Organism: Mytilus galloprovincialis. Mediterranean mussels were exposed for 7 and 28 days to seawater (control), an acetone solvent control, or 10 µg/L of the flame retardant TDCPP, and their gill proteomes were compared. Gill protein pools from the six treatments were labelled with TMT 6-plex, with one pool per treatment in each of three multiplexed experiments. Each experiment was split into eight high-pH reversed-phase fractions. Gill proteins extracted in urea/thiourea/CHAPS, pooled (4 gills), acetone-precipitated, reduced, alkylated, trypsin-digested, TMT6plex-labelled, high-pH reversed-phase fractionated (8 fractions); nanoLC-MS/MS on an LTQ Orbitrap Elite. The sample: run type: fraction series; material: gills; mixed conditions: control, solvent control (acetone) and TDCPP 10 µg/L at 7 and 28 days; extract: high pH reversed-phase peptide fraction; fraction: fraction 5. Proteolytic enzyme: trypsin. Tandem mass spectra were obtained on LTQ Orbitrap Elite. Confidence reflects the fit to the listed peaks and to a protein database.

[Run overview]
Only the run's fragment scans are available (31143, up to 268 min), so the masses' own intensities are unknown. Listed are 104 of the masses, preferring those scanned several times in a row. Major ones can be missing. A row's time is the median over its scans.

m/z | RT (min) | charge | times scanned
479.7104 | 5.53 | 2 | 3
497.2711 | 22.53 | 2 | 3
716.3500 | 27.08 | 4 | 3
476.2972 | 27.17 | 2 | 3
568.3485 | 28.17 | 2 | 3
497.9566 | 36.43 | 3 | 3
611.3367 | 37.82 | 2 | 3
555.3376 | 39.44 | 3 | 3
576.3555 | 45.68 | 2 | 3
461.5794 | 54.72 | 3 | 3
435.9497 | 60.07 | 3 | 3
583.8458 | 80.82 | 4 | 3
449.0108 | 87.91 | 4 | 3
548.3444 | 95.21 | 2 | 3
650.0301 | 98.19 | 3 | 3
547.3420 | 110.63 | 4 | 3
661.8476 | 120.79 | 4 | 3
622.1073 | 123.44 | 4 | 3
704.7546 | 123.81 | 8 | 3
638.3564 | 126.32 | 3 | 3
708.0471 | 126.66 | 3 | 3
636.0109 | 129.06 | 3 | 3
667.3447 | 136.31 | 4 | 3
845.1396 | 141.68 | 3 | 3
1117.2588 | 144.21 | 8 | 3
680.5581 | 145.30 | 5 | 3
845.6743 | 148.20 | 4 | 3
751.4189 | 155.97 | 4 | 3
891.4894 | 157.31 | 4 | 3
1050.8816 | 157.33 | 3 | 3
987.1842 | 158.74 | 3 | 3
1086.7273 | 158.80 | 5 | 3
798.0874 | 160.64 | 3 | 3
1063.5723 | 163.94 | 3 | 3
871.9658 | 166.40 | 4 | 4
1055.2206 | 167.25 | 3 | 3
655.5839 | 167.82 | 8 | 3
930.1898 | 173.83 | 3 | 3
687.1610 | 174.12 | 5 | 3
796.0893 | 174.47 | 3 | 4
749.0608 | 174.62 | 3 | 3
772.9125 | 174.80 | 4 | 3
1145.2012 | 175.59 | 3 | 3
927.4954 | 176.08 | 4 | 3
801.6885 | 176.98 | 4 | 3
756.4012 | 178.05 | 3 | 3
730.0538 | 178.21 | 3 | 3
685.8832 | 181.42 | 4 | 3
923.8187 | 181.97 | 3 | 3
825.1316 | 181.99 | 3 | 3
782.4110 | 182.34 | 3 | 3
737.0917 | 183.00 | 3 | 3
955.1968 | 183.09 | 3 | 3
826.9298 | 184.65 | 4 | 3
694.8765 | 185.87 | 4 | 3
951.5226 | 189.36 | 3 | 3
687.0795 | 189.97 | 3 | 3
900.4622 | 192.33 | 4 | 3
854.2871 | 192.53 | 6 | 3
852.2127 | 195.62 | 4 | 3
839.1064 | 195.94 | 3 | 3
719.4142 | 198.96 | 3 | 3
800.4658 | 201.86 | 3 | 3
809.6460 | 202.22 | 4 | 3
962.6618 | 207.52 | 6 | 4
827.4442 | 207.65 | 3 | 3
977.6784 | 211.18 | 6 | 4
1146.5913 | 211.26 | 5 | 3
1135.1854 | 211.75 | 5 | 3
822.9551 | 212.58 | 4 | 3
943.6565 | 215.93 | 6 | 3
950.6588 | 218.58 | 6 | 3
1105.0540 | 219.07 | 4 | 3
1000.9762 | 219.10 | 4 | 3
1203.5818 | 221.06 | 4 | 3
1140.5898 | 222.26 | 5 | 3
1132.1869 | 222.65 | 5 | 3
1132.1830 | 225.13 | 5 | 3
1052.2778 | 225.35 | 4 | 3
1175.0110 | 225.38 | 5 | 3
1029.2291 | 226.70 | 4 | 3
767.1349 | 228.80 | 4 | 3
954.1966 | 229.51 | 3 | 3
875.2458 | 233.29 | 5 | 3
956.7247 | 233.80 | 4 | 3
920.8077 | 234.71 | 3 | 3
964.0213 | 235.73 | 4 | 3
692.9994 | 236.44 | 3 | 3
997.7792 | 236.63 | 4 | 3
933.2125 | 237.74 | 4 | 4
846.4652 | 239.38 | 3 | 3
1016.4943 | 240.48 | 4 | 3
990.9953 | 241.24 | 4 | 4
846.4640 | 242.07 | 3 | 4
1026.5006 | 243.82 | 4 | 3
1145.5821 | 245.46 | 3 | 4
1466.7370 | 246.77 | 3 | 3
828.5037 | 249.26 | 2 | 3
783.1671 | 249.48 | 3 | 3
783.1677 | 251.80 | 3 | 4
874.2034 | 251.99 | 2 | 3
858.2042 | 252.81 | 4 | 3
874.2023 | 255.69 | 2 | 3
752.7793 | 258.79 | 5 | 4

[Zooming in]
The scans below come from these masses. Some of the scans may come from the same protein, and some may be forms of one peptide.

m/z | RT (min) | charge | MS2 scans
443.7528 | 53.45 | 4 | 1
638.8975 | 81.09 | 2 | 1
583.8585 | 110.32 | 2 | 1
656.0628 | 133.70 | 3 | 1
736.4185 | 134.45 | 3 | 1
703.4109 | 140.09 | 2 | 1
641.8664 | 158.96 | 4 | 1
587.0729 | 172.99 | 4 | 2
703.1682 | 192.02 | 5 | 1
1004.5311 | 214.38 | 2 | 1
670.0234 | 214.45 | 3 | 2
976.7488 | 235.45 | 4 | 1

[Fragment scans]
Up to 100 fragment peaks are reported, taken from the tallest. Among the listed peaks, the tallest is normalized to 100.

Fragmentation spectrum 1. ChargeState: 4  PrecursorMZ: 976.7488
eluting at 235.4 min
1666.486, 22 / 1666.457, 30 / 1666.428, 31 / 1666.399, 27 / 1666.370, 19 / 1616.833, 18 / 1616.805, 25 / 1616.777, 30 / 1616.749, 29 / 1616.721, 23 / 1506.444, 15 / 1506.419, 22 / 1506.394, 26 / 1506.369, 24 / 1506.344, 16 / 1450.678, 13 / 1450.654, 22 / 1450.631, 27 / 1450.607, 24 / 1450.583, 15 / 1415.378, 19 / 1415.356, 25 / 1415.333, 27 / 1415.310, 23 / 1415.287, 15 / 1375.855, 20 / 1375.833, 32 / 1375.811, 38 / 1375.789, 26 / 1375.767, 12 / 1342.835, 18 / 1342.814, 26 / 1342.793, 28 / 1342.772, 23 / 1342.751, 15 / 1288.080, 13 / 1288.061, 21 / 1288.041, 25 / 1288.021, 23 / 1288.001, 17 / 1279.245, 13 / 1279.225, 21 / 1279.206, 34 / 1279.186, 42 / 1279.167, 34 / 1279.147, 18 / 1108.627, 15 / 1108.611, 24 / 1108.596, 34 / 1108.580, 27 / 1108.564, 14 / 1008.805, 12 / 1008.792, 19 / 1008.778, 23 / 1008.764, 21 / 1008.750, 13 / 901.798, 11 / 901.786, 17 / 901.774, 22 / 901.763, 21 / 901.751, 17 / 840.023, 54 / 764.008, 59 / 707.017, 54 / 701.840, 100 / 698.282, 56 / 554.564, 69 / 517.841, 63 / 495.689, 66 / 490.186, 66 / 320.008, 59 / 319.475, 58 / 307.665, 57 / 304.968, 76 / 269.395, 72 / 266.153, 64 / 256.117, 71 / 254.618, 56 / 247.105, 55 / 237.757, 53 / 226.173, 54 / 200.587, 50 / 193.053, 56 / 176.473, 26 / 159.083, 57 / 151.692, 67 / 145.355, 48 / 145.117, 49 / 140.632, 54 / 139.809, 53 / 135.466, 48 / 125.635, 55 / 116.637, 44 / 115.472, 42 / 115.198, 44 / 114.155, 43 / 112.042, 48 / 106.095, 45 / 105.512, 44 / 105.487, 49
Proposed sequence: no peptide assigned

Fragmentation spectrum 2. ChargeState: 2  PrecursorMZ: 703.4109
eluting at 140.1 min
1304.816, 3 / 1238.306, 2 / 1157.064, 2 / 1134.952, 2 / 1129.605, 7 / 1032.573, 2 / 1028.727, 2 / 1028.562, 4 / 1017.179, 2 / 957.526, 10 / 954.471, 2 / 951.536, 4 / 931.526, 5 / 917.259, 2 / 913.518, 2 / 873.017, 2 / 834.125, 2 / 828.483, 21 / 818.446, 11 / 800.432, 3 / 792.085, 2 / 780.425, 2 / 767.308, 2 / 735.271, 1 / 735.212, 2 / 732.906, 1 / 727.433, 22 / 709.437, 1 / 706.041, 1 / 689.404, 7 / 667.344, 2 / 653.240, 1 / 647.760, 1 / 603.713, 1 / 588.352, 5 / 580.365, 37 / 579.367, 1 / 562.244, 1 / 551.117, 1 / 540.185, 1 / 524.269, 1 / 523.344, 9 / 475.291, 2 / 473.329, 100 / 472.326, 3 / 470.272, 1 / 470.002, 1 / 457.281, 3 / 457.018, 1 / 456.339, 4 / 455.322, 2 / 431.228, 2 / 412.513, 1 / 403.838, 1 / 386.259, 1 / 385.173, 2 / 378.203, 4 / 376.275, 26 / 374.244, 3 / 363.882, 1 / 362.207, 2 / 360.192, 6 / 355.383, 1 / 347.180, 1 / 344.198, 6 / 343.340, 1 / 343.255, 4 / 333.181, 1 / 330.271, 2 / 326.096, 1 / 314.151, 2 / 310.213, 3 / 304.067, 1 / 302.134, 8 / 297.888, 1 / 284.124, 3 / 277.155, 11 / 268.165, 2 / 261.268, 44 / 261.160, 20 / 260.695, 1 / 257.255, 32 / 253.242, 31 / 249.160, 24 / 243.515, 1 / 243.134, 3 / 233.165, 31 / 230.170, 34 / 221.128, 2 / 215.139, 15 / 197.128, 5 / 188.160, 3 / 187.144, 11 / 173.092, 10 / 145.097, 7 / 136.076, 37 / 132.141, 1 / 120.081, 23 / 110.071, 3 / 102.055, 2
Proposed sequence: LFLTLETDPK(+229.16), 99%
Protein: Oligomycin sensitivity conferral protein (MGAL_10B052237, A0A8B6F8A8)
Ion assignments: y2 at 473.329 | intact tag at 230.170 | a2 at 233.165 | y1 at 376.275 | F immonium at 120.081 | b2 at 261.160 | y5 at 818.446 | y4 at 689.404 | int(FLT-18) at 344.198 | y6 at 931.526 | y3 at 588.352 | b4-18 at 457.281 | b3 at 374.244 | y5-18 at 800.432 | int(FLT) at 362.207 | y7 at 1032.573 | b4 at 475.291 | y6-18 at 913.518 | E immonium at 102.055

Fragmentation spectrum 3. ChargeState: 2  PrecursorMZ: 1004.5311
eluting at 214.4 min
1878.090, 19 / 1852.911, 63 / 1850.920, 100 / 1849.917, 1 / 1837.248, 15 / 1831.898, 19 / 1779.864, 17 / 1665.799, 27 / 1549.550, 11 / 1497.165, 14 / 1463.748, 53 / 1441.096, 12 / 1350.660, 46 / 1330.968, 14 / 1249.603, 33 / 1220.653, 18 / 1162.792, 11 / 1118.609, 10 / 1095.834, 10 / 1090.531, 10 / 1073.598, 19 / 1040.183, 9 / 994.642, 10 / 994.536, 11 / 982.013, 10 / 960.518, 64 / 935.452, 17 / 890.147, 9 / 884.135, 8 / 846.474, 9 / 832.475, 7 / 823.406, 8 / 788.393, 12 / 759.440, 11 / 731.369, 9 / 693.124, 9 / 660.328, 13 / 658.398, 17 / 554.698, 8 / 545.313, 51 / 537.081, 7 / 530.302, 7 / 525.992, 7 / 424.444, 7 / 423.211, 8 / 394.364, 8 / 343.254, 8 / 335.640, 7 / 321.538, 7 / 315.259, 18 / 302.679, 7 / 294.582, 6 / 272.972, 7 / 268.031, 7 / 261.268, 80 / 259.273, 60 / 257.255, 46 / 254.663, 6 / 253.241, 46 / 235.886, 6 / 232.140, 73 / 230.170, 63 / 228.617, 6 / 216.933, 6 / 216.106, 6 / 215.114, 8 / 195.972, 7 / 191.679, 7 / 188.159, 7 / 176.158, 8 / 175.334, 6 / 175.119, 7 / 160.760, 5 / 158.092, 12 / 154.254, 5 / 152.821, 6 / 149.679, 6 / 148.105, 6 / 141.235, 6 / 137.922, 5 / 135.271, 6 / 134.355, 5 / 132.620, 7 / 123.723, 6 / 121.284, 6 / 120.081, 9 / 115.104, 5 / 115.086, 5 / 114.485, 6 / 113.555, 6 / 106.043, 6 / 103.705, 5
Proposed sequence: (+229.16)-LSDLTSNLFGALAEN(+0.98)GR, 98%
Protein: Oligomycin sensitivity conferral protein (MGAL_10B052237, A0A8B6F8A8)
Ion assignments: y2 at 232.140 | b7 at 960.518 | intact tag at 230.170 | y14 at 1463.748 | b3 at 545.313 | y13 at 1350.660 | y12 at 1249.603 | y16 at 1665.799 | b8 at 1073.598 | b9 at 1220.653 | a1 at 315.259 | b4 at 658.398 | y9 at 935.452 | y6 at 660.328 | y1-17 at 158.092 | y8 at 788.393 | b5 at 759.440 | y7 at 731.369 | b6 at 846.474 | F immonium at 120.081 | b1 at 343.254 | y2-17 at 215.114 | y1 at 175.119

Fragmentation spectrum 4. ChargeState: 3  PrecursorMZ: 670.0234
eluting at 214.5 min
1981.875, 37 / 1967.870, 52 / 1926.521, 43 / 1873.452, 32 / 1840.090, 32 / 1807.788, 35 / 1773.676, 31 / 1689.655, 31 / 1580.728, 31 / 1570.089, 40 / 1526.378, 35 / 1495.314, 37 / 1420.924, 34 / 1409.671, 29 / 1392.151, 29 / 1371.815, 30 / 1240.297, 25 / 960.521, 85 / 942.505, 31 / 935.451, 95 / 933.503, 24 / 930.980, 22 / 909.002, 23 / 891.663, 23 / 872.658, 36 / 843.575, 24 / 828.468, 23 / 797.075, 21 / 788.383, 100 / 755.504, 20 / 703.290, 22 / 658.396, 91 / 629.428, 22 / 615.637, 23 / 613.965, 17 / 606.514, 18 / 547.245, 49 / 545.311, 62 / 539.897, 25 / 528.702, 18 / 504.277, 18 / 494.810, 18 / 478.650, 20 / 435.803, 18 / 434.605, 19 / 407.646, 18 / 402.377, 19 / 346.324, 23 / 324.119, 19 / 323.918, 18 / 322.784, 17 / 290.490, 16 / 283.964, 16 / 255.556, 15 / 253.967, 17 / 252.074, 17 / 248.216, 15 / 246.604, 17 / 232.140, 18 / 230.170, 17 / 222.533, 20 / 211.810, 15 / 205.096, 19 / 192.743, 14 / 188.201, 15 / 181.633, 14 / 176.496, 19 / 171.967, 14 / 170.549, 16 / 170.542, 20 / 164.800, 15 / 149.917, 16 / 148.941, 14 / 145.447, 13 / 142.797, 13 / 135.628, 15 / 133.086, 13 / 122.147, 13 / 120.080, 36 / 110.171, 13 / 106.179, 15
Same neutral mass as scan 3, at another charge and at about the same time. Shared peaks include that scan's b3, b4, b7, y2, y8 and y9.
Proposed sequence: (+229.16)-LSDLTSNLFGALAEN(+0.98)GR, 85%
Protein: Oligomycin sensitivity conferral protein (MGAL_10B052237, A0A8B6F8A8)
Ion assignments: y8 at 788.383 | y9 at 935.451 | b4 at 658.396 | b7 at 960.521 | b3 at 545.311 | y5 at 547.245 | F immonium at 120.080 | b7-18 at 942.505 | b6-18 at 828.468 | y2 at 232.140 | intact tag at 230.170

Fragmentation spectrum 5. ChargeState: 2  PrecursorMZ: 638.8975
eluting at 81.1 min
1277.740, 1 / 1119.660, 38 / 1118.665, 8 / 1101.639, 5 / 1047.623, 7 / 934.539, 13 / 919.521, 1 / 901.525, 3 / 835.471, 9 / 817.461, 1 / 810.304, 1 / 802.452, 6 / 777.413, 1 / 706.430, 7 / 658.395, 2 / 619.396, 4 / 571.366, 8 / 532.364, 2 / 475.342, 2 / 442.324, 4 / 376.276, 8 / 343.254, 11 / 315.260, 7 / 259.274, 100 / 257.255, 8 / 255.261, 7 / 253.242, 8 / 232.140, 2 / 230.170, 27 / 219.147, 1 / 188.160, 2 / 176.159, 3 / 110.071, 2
Proposed sequence: (+229.16)-ISDISGVK(+229.16), 80%
Protein: Uncharacterized protein (MGAL_10B020953, A0A8B6F1Z1), if the peptide is right
Ion assignments: intact tag at 230.170 | y7 at 934.539 | b1 at 343.254 | y1 at 376.276 | a1 at 315.260 | b6 at 802.452 | y4 at 619.396 | b7 at 901.525 | y2 at 475.342 | b4 at 658.395 | y3 at 532.364

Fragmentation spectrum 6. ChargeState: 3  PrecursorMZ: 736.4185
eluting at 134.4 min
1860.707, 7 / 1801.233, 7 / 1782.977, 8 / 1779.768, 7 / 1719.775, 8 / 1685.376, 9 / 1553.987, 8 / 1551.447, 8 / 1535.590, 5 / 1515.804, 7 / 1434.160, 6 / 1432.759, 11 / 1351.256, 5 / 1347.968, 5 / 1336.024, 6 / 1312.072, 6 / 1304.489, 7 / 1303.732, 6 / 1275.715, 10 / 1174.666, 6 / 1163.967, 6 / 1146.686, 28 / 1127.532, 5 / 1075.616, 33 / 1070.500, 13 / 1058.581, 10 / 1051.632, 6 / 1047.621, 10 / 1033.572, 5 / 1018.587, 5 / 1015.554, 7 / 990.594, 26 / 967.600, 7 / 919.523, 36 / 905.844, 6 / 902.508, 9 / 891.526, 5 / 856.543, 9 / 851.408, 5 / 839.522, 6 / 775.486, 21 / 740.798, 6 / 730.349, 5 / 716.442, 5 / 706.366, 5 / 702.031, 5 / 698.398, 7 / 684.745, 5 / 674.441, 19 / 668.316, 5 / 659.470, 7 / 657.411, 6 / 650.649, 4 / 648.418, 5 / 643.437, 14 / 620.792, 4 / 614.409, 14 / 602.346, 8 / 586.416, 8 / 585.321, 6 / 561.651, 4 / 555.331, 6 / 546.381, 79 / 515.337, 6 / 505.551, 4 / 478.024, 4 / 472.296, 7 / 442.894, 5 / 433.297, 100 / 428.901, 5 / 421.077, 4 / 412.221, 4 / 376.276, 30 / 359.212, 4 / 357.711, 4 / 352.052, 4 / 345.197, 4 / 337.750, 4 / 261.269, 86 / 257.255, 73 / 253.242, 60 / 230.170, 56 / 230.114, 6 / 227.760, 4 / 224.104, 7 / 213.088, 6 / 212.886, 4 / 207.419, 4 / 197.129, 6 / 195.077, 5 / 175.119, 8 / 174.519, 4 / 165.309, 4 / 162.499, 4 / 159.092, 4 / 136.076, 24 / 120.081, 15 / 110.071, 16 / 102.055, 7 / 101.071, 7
Proposed sequence: (+229.16)-RTDIFGVGVEETQIGK(+229.16), 99%
Protein: Splicing factor 3A subunit 1 (MGAL_10B032753, A0A8B6DE93)
Ion assignments: y2 at 433.297 | y3 at 546.381 | intact tag at 230.170 | b6 at 919.523 | b8 at 1075.616 | y1 at 376.276 | a9 at 1146.686 | a7 at 990.594 | y5 at 775.486 | y4 at 674.441 | F immonium at 120.081 | b11 at 1432.759 | b8-17 at 1058.581 | a8 at 1047.621 | b3 at 602.346 | E immonium at 102.055 | b4-17 at 698.398 | Q immonium at 101.071 | y7-18 at 1015.554 | b12-18 at 1515.804 | b3-17 at 585.321 | b9 at 1174.666 | b10 at 1303.732 | y4-17 at 657.411 | y7 at 1033.572 | b7 at 1018.587 | a6 at 891.526

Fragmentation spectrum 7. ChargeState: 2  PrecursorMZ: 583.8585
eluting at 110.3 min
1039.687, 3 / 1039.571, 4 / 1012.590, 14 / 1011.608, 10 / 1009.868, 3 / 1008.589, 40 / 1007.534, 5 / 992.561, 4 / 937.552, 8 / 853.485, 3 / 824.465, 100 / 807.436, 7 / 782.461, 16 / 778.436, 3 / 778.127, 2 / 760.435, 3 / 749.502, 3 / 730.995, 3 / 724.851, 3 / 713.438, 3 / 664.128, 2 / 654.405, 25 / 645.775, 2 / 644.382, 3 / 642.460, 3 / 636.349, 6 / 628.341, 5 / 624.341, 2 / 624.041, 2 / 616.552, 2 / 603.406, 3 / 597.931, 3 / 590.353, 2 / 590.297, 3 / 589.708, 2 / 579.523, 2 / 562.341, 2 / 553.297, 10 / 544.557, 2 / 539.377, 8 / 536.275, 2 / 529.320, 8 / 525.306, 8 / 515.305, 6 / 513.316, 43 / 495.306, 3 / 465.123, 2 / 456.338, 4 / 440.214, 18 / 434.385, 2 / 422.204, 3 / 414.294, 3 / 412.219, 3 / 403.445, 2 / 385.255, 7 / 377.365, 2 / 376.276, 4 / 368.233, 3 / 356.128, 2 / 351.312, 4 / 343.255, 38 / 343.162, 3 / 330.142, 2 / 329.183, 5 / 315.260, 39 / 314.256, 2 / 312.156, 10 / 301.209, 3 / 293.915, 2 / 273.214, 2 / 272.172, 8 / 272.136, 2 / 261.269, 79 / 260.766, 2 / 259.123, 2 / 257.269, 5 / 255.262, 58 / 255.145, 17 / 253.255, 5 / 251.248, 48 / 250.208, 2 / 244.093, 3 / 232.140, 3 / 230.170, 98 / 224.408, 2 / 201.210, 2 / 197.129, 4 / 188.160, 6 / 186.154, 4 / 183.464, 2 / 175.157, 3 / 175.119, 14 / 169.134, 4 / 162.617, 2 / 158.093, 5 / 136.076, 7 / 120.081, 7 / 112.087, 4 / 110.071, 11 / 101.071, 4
Proposed sequence: (+229.16)-IPVDQLPR, 99%
Protein: NAD-dependent protein deacylase (MGAL_10B020196, A0A8B6D7Z2)
Ion assignments: y7 at 824.465 | intact tag at 230.170 | y4 at 513.316 | a1 at 315.260 | b1 at 343.255 | b4 at 654.405 | int(PVDQ) at 440.214 | y2-17 at 255.145 | b5 at 782.461 | y1 at 175.119 | int(PVDQL) at 553.297 | int(PVD) at 312.156 | b3 at 539.377 | y2 at 272.172 | y3 at 385.255 | y7-17 at 807.436 | y1-17 at 158.093 | y5 at 628.341 | Q immonium at 101.071 | R-17 immonium at 112.087 | y4-18 at 495.306 | int(VDQ) at 343.162 | y3-17 at 368.233

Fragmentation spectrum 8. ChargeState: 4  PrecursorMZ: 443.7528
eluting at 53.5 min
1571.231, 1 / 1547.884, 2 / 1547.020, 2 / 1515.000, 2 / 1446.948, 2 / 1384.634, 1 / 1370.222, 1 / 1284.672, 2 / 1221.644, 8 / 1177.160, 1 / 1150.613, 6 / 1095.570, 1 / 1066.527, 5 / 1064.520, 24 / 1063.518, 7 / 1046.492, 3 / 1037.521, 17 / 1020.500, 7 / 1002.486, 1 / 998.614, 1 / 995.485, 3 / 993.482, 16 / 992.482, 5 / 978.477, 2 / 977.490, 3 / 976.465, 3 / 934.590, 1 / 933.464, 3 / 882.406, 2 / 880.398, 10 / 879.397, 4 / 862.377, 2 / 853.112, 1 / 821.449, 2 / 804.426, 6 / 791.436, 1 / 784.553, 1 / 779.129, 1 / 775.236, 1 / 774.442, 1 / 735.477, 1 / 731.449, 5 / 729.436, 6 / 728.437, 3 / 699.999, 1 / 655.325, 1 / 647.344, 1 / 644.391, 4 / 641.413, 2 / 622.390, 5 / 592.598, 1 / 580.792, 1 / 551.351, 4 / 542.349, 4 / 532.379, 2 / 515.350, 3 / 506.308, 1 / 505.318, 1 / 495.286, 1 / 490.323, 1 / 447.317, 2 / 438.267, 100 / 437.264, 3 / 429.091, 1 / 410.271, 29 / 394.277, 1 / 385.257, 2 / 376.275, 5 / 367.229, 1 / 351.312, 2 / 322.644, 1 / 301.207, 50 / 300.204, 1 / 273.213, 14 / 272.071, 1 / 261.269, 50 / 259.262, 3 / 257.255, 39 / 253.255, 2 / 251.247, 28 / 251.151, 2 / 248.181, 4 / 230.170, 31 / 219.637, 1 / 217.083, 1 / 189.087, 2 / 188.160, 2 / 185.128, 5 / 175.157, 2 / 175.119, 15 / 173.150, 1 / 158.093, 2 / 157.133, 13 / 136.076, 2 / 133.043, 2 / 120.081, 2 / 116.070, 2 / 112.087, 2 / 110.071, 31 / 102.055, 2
Proposed sequence: (+229.16)-AHIAISEC(+57.02)EK(+229.16)R, 99%
Protein: NAD-dependent protein deacylase (MGAL_10B020196, A0A8B6D7Z2)
Ion assignments: b2 at 438.267 | b1 at 301.207 | intact tag at 230.170 | H immonium at 110.071 | a2 at 410.271 | y6 at 1037.521 | y1 at 175.119 | a1 at 273.213 | int(IA-28) at 157.133 | y8 at 1221.644 | y6-17 at 1020.500 | y4-17 at 804.426 | y7 at 1150.613 | int(IA) at 185.128 | b4 at 622.390 | b3 at 551.351 | y3-17 at 644.391 | y2-17 at 515.350 | y5-17 at 933.464 | E immonium at 102.055 | C(cam) immonium at 133.043 | y4 at 821.449 | int(SE-28) at 189.087 | R-17 immonium at 112.087 | y1-17 at 158.093 | y2 at 532.379 | int(HI) at 251.151 | b2^2 at 219.637 | b5 at 735.477 | int(SE) at 217.083

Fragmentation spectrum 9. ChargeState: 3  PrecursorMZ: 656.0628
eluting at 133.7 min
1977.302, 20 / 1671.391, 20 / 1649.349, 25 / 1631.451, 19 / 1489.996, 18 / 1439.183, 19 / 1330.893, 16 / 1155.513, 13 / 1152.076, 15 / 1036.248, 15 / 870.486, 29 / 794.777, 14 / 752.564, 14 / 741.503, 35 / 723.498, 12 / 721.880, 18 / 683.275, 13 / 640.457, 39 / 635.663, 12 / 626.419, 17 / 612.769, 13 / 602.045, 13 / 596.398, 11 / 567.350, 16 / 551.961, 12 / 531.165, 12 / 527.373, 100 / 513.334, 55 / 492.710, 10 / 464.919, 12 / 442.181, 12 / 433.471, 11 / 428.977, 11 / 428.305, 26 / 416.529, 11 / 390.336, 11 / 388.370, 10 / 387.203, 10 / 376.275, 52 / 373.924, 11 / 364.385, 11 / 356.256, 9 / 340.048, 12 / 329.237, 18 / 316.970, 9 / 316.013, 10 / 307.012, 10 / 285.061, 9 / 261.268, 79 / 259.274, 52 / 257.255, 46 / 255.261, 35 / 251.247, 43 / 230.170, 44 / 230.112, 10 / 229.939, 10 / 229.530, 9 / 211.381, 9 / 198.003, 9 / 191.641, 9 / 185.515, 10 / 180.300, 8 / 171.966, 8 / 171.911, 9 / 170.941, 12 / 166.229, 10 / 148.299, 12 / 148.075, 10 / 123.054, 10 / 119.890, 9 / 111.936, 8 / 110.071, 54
Proposed sequence: (+229.16)-VVVITQNIDELHK(+229.16), 99%
Protein: NAD-dependent protein deacylase (MGAL_10B020196, A0A8B6D7Z2)
Ion assignments: b3 at 527.373 | y2 at 513.334 | H immonium at 110.071 | y1 at 376.275 | intact tag at 230.170 | b4 at 640.457 | b5 at 741.503 | y5 at 870.486 | b2 at 428.305 | b1 at 329.237 | y3 at 626.419 | b5-18 at 723.498

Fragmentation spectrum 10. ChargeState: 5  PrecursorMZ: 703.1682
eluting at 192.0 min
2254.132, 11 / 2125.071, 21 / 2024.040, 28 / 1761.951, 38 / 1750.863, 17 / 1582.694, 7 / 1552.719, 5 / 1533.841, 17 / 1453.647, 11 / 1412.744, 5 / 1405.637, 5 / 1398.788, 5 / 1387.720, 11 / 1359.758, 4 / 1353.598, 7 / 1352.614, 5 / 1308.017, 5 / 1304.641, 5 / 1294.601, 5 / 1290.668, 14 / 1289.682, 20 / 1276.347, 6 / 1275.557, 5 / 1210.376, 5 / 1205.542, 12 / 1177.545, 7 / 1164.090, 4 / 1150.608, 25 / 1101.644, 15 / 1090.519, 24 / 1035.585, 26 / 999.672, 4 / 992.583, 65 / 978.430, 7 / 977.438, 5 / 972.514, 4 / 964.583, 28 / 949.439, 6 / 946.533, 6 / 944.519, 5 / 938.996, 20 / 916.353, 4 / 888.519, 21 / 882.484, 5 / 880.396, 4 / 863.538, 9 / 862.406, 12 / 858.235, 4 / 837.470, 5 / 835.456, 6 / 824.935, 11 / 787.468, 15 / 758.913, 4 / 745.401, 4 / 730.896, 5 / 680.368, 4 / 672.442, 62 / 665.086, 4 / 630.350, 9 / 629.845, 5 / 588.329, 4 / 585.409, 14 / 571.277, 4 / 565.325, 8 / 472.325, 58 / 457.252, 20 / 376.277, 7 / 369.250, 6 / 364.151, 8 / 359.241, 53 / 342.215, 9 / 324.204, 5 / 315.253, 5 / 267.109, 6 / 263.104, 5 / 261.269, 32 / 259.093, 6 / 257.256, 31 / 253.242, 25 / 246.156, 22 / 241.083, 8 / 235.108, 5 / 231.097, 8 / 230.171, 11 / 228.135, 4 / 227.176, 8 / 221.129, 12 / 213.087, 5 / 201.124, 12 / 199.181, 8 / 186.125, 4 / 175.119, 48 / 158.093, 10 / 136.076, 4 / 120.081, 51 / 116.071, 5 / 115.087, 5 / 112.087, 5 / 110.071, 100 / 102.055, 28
Proposed sequence: (+229.16)-K(+229.16)FEEHEETFDLDNIRDFTDSLILAR, 99%
Protein: Steroid 21-hydroxylase (MGAL_10B042618, A0A8B6EI42)
Ion assignments: H immonium at 110.071 | b4 at 992.583 | y6 at 672.442 | y4 at 472.325 | y3 at 359.241 | F immonium at 120.081 | y1 at 175.119 | y15 at 1761.951 | E immonium at 102.055 | y17 at 2024.040 | a4 at 964.583 | y9 at 1035.585 | y10 at 1150.608 | y2 at 246.156 | y18 at 2125.071 | y8 at 888.519 | y11-17 at 1289.682 | y16^2 at 938.996 | y13 at 1533.841 | b10 at 1750.863 | y7 at 787.468 | y5 at 585.409 | int(SL) at 201.124 | y14^2 at 824.935 | y19 at 2254.132 | b7 at 1387.720 | intact tag at 230.171 | y1-17 at 158.093 | y3-17 at 342.215 | b3 at 863.538 | b5^2 at 565.325 | int(ET) at 231.097 | int(LI) at 227.176 | int(TFD) at 364.151 | int(EE-18) at 241.083 | int(LI-28) at 199.181 | int(EE) at 259.093 | int(EH) at 267.109 | int(FD-28) at 235.108 | R-17 immonium at 112.087 | int(FD) at 263.104 | b6^2 at 629.845 | int(ET-18) at 213.087 | int(NI) at 228.135 | y13-17^2 at 758.913

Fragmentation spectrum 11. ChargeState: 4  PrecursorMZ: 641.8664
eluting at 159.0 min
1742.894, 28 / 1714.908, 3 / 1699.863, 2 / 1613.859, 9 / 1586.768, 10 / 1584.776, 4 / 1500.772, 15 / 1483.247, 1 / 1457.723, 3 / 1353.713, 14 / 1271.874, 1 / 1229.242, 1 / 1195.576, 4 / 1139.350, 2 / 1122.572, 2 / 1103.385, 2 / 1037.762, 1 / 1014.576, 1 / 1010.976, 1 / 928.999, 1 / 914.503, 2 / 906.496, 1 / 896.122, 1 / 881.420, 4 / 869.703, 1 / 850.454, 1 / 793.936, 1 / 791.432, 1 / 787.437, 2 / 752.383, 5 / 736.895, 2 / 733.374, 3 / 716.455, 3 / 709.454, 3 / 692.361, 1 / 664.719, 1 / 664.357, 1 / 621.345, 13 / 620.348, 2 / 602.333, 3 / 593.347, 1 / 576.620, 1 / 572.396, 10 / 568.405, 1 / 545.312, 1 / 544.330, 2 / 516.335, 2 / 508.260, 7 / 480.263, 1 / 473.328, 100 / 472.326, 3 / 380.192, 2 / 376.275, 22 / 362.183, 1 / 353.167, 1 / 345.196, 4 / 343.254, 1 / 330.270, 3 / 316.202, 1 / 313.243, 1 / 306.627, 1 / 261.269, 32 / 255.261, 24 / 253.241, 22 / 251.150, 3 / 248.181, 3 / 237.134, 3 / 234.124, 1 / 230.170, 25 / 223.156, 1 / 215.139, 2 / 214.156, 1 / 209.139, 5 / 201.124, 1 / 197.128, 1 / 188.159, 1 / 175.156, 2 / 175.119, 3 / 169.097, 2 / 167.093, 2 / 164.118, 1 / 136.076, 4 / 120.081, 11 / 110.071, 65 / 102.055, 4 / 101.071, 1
Proposed sequence: (+229.16)-DYLMEK(+229.16)DFIEIHVPK(+229.16), 99%
Protein: Aspartate--tRNA ligase, cytoplasmic (MGAL_10B051379, A0A8B6CBE7)
Ion assignments: y2 at 473.328 | H immonium at 110.071 | b10 at 1742.894 | intact tag at 230.170 | y1 at 376.275 | b8 at 1500.772 | b7 at 1353.713 | b3 at 621.345 | F immonium at 120.081 | y3 at 572.396 | b9 at 1613.859 | b2 at 508.260 | int(HV-28) at 209.139 | b4 at 752.383 | E immonium at 102.055 | b1 at 345.196 | Y immonium at 136.076 | b5 at 881.420 | a10 at 1714.908 | int(EK(+229.16)D) at 602.333 | int(HV) at 237.134 | int(IH) at 251.150 | int(MEK(+229.16)D) at 733.374 | y4 at 709.454 | int(EIH) at 380.192 | a3 at 593.347 | a2 at 480.263 | int(IH-28) at 223.156 | int(EIH-18) at 362.183 | int(VP) at 197.128

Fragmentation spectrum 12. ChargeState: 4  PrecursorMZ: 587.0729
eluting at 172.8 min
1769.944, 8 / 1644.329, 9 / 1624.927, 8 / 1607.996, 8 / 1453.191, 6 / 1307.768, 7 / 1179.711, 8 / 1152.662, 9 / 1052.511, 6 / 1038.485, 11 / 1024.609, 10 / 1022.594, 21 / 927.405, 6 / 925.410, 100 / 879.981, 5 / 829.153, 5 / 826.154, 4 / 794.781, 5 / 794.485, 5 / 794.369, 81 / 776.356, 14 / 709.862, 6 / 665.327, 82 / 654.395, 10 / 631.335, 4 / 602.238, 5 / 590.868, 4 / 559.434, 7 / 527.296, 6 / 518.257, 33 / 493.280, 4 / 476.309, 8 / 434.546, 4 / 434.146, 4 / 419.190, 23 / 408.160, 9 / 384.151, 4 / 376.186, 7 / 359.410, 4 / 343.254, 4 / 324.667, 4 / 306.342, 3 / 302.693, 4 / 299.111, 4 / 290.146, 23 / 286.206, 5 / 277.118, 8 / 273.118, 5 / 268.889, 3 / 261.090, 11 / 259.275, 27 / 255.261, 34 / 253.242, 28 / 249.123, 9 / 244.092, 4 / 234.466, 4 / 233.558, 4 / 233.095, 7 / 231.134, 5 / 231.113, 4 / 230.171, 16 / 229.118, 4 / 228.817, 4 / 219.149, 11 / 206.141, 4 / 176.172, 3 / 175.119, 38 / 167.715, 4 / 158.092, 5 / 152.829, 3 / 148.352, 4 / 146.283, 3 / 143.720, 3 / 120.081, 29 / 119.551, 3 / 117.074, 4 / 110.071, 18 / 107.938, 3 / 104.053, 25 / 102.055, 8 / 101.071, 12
Proposed sequence: (+229.16)-LK(+229.16)HNIDQIMEFVEDR, 99%
Protein: Cytochrome P450, family 2, subfamily J (MGAL_10B006431, A0A8B6BHW6)
Ion assignments: y7 at 925.410 | y5 at 665.327 | y6 at 794.369 | y1 at 175.119 | y4 at 518.257 | F immonium at 120.081 | M immonium at 104.053 | y3 at 419.190 | y2 at 290.146 | H immonium at 110.071 | intact tag at 230.171 | y6-18 at 776.356 | Q immonium at 101.071 | int(ME) at 261.090 | y8 at 1038.485 | b7^2 at 654.395 | int(EF-28) at 249.123 | int(MEF) at 408.160 | int(EF) at 277.118 | b4^2 at 476.309 | b6 at 1179.711 | E immonium at 102.055 | b7 at 1307.768 | int(EFV) at 376.186 | int(ME-28) at 233.095 | y1-17 at 158.092 | y2-17 at 273.118 | int(DQ) at 244.092 | int(ID) at 229.118 | b1 at 343.254

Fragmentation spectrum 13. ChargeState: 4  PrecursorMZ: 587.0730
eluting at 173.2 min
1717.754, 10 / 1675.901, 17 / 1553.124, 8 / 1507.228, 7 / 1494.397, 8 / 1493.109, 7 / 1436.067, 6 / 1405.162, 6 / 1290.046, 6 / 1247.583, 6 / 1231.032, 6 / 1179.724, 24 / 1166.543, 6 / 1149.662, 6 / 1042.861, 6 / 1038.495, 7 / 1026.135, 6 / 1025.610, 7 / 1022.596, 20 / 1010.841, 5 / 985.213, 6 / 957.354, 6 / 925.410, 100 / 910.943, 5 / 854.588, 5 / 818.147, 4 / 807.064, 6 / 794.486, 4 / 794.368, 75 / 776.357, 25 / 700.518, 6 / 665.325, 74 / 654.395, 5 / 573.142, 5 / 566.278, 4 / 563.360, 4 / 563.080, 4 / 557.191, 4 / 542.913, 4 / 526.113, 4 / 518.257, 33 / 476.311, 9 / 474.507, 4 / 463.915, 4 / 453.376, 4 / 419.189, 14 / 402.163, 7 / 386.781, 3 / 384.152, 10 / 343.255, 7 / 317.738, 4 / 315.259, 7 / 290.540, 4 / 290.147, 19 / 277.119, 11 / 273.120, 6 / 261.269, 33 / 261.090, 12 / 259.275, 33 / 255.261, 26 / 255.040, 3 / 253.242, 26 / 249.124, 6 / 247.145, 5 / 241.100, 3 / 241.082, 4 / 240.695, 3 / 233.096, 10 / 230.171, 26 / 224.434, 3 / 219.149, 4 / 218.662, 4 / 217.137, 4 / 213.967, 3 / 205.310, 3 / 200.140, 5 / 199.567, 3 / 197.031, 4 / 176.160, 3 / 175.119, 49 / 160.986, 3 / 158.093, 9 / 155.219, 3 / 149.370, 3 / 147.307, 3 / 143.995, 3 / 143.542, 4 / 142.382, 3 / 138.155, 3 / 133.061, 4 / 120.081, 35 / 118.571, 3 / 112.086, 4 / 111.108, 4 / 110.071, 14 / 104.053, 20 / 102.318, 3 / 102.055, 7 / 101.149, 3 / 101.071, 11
Same precursor as scan 12 and at about the same time. Recurring here: that scan's y1, y2, y3, y4, y5, y6, y7 and y8.
Proposed sequence: (+229.16)-LK(+229.16)HNIDQIMEFVEDR, 99%
Protein: Cytochrome P450, family 2, subfamily J (MGAL_10B006431, A0A8B6BHW6)
Ion assignments: y7 at 925.410 | y6 at 794.368 | y5 at 665.325 | y1 at 175.119 | F immonium at 120.081 | y4 at 518.257 | intact tag at 230.171 | y6-18 at 776.357 | b6 at 1179.724 | M immonium at 104.053 | y2 at 290.147 | H immonium at 110.071 | y3 at 419.189 | int(ME) at 261.090 | int(EF) at 277.119 | Q immonium at 101.071 | int(ME-28) at 233.096 | y1-17 at 158.093 | b4^2 at 476.311 | y8 at 1038.495 | a1 at 315.259 | y3-17 at 402.163 | E immonium at 102.055 | b1 at 343.255 | y2-17 at 273.120 | b2 at 700.518 | y9 at 1166.543 | int(EF-28) at 249.124 | b7^2 at 654.395 | int(FV) at 247.145 | int(FV-28) at 219.149 | R-17 immonium at 112.086

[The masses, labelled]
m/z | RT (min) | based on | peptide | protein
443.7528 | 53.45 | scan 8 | (+229.16)-AHIAISEC(+57.02)EK(+229.16)R | NAD-dependent protein deacylase (A0A8B6D7Z2)
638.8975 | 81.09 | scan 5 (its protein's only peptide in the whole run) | (+229.16)-ISDISGVK(+229.16) (uncertain) | Uncharacterized protein (A0A8B6F1Z1), if the peptide is right (rests on one peptide)
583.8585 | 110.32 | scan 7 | (+229.16)-IPVDQLPR | NAD-dependent protein deacylase (A0A8B6D7Z2)
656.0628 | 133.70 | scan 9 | (+229.16)-VVVITQNIDELHK(+229.16) | NAD-dependent protein deacylase (A0A8B6D7Z2)
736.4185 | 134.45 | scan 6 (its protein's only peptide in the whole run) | (+229.16)-RTDIFGVGVEETQIGK(+229.16) | Splicing factor 3A subunit 1 (A0A8B6DE93) (rests on one peptide)
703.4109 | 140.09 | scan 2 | LFLTLETDPK(+229.16) | Oligomycin sensitivity conferral protein (A0A8B6F8A8)
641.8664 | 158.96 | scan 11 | (+229.16)-DYLMEK(+229.16)DFIEIHVPK(+229.16) | Aspartate--tRNA ligase, cytoplasmic (A0A8B6CBE7)
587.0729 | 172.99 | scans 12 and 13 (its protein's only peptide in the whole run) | (+229.16)-LK(+229.16)HNIDQIMEFVEDR | Cytochrome P450, family 2, subfamily J (A0A8B6BHW6) (rests on one peptide)
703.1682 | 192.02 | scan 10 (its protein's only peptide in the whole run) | (+229.16)-K(+229.16)FEEHEETFDLDNIRDFTDSLILAR | Steroid 21-hydroxylase (A0A8B6EI42) (rests on one peptide)
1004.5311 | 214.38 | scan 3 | (+229.16)-LSDLTSNLFGALAEN(+0.98)GR | Oligomycin sensitivity conferral protein (A0A8B6F8A8)
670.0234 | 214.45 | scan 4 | (+229.16)-LSDLTSNLFGALAEN(+0.98)GR | Oligomycin sensitivity conferral protein (A0A8B6F8A8)
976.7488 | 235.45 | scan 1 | unlabelled | -

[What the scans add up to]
- Scans 2, 3 and 4: 2 peptides of Oligomycin sensitivity conferral protein (MGAL_10B052237, A0A8B6F8A8). These scans cover residues 97-113 and 167-176 of its 209 residues.
- Scans 7, 8 and 9: 3 peptides of NAD-dependent protein deacylase (MGAL_10B020196, A0A8B6D7Z2). These scans cover residues 112-122, 130-142 and 194-201 of its 304 residues.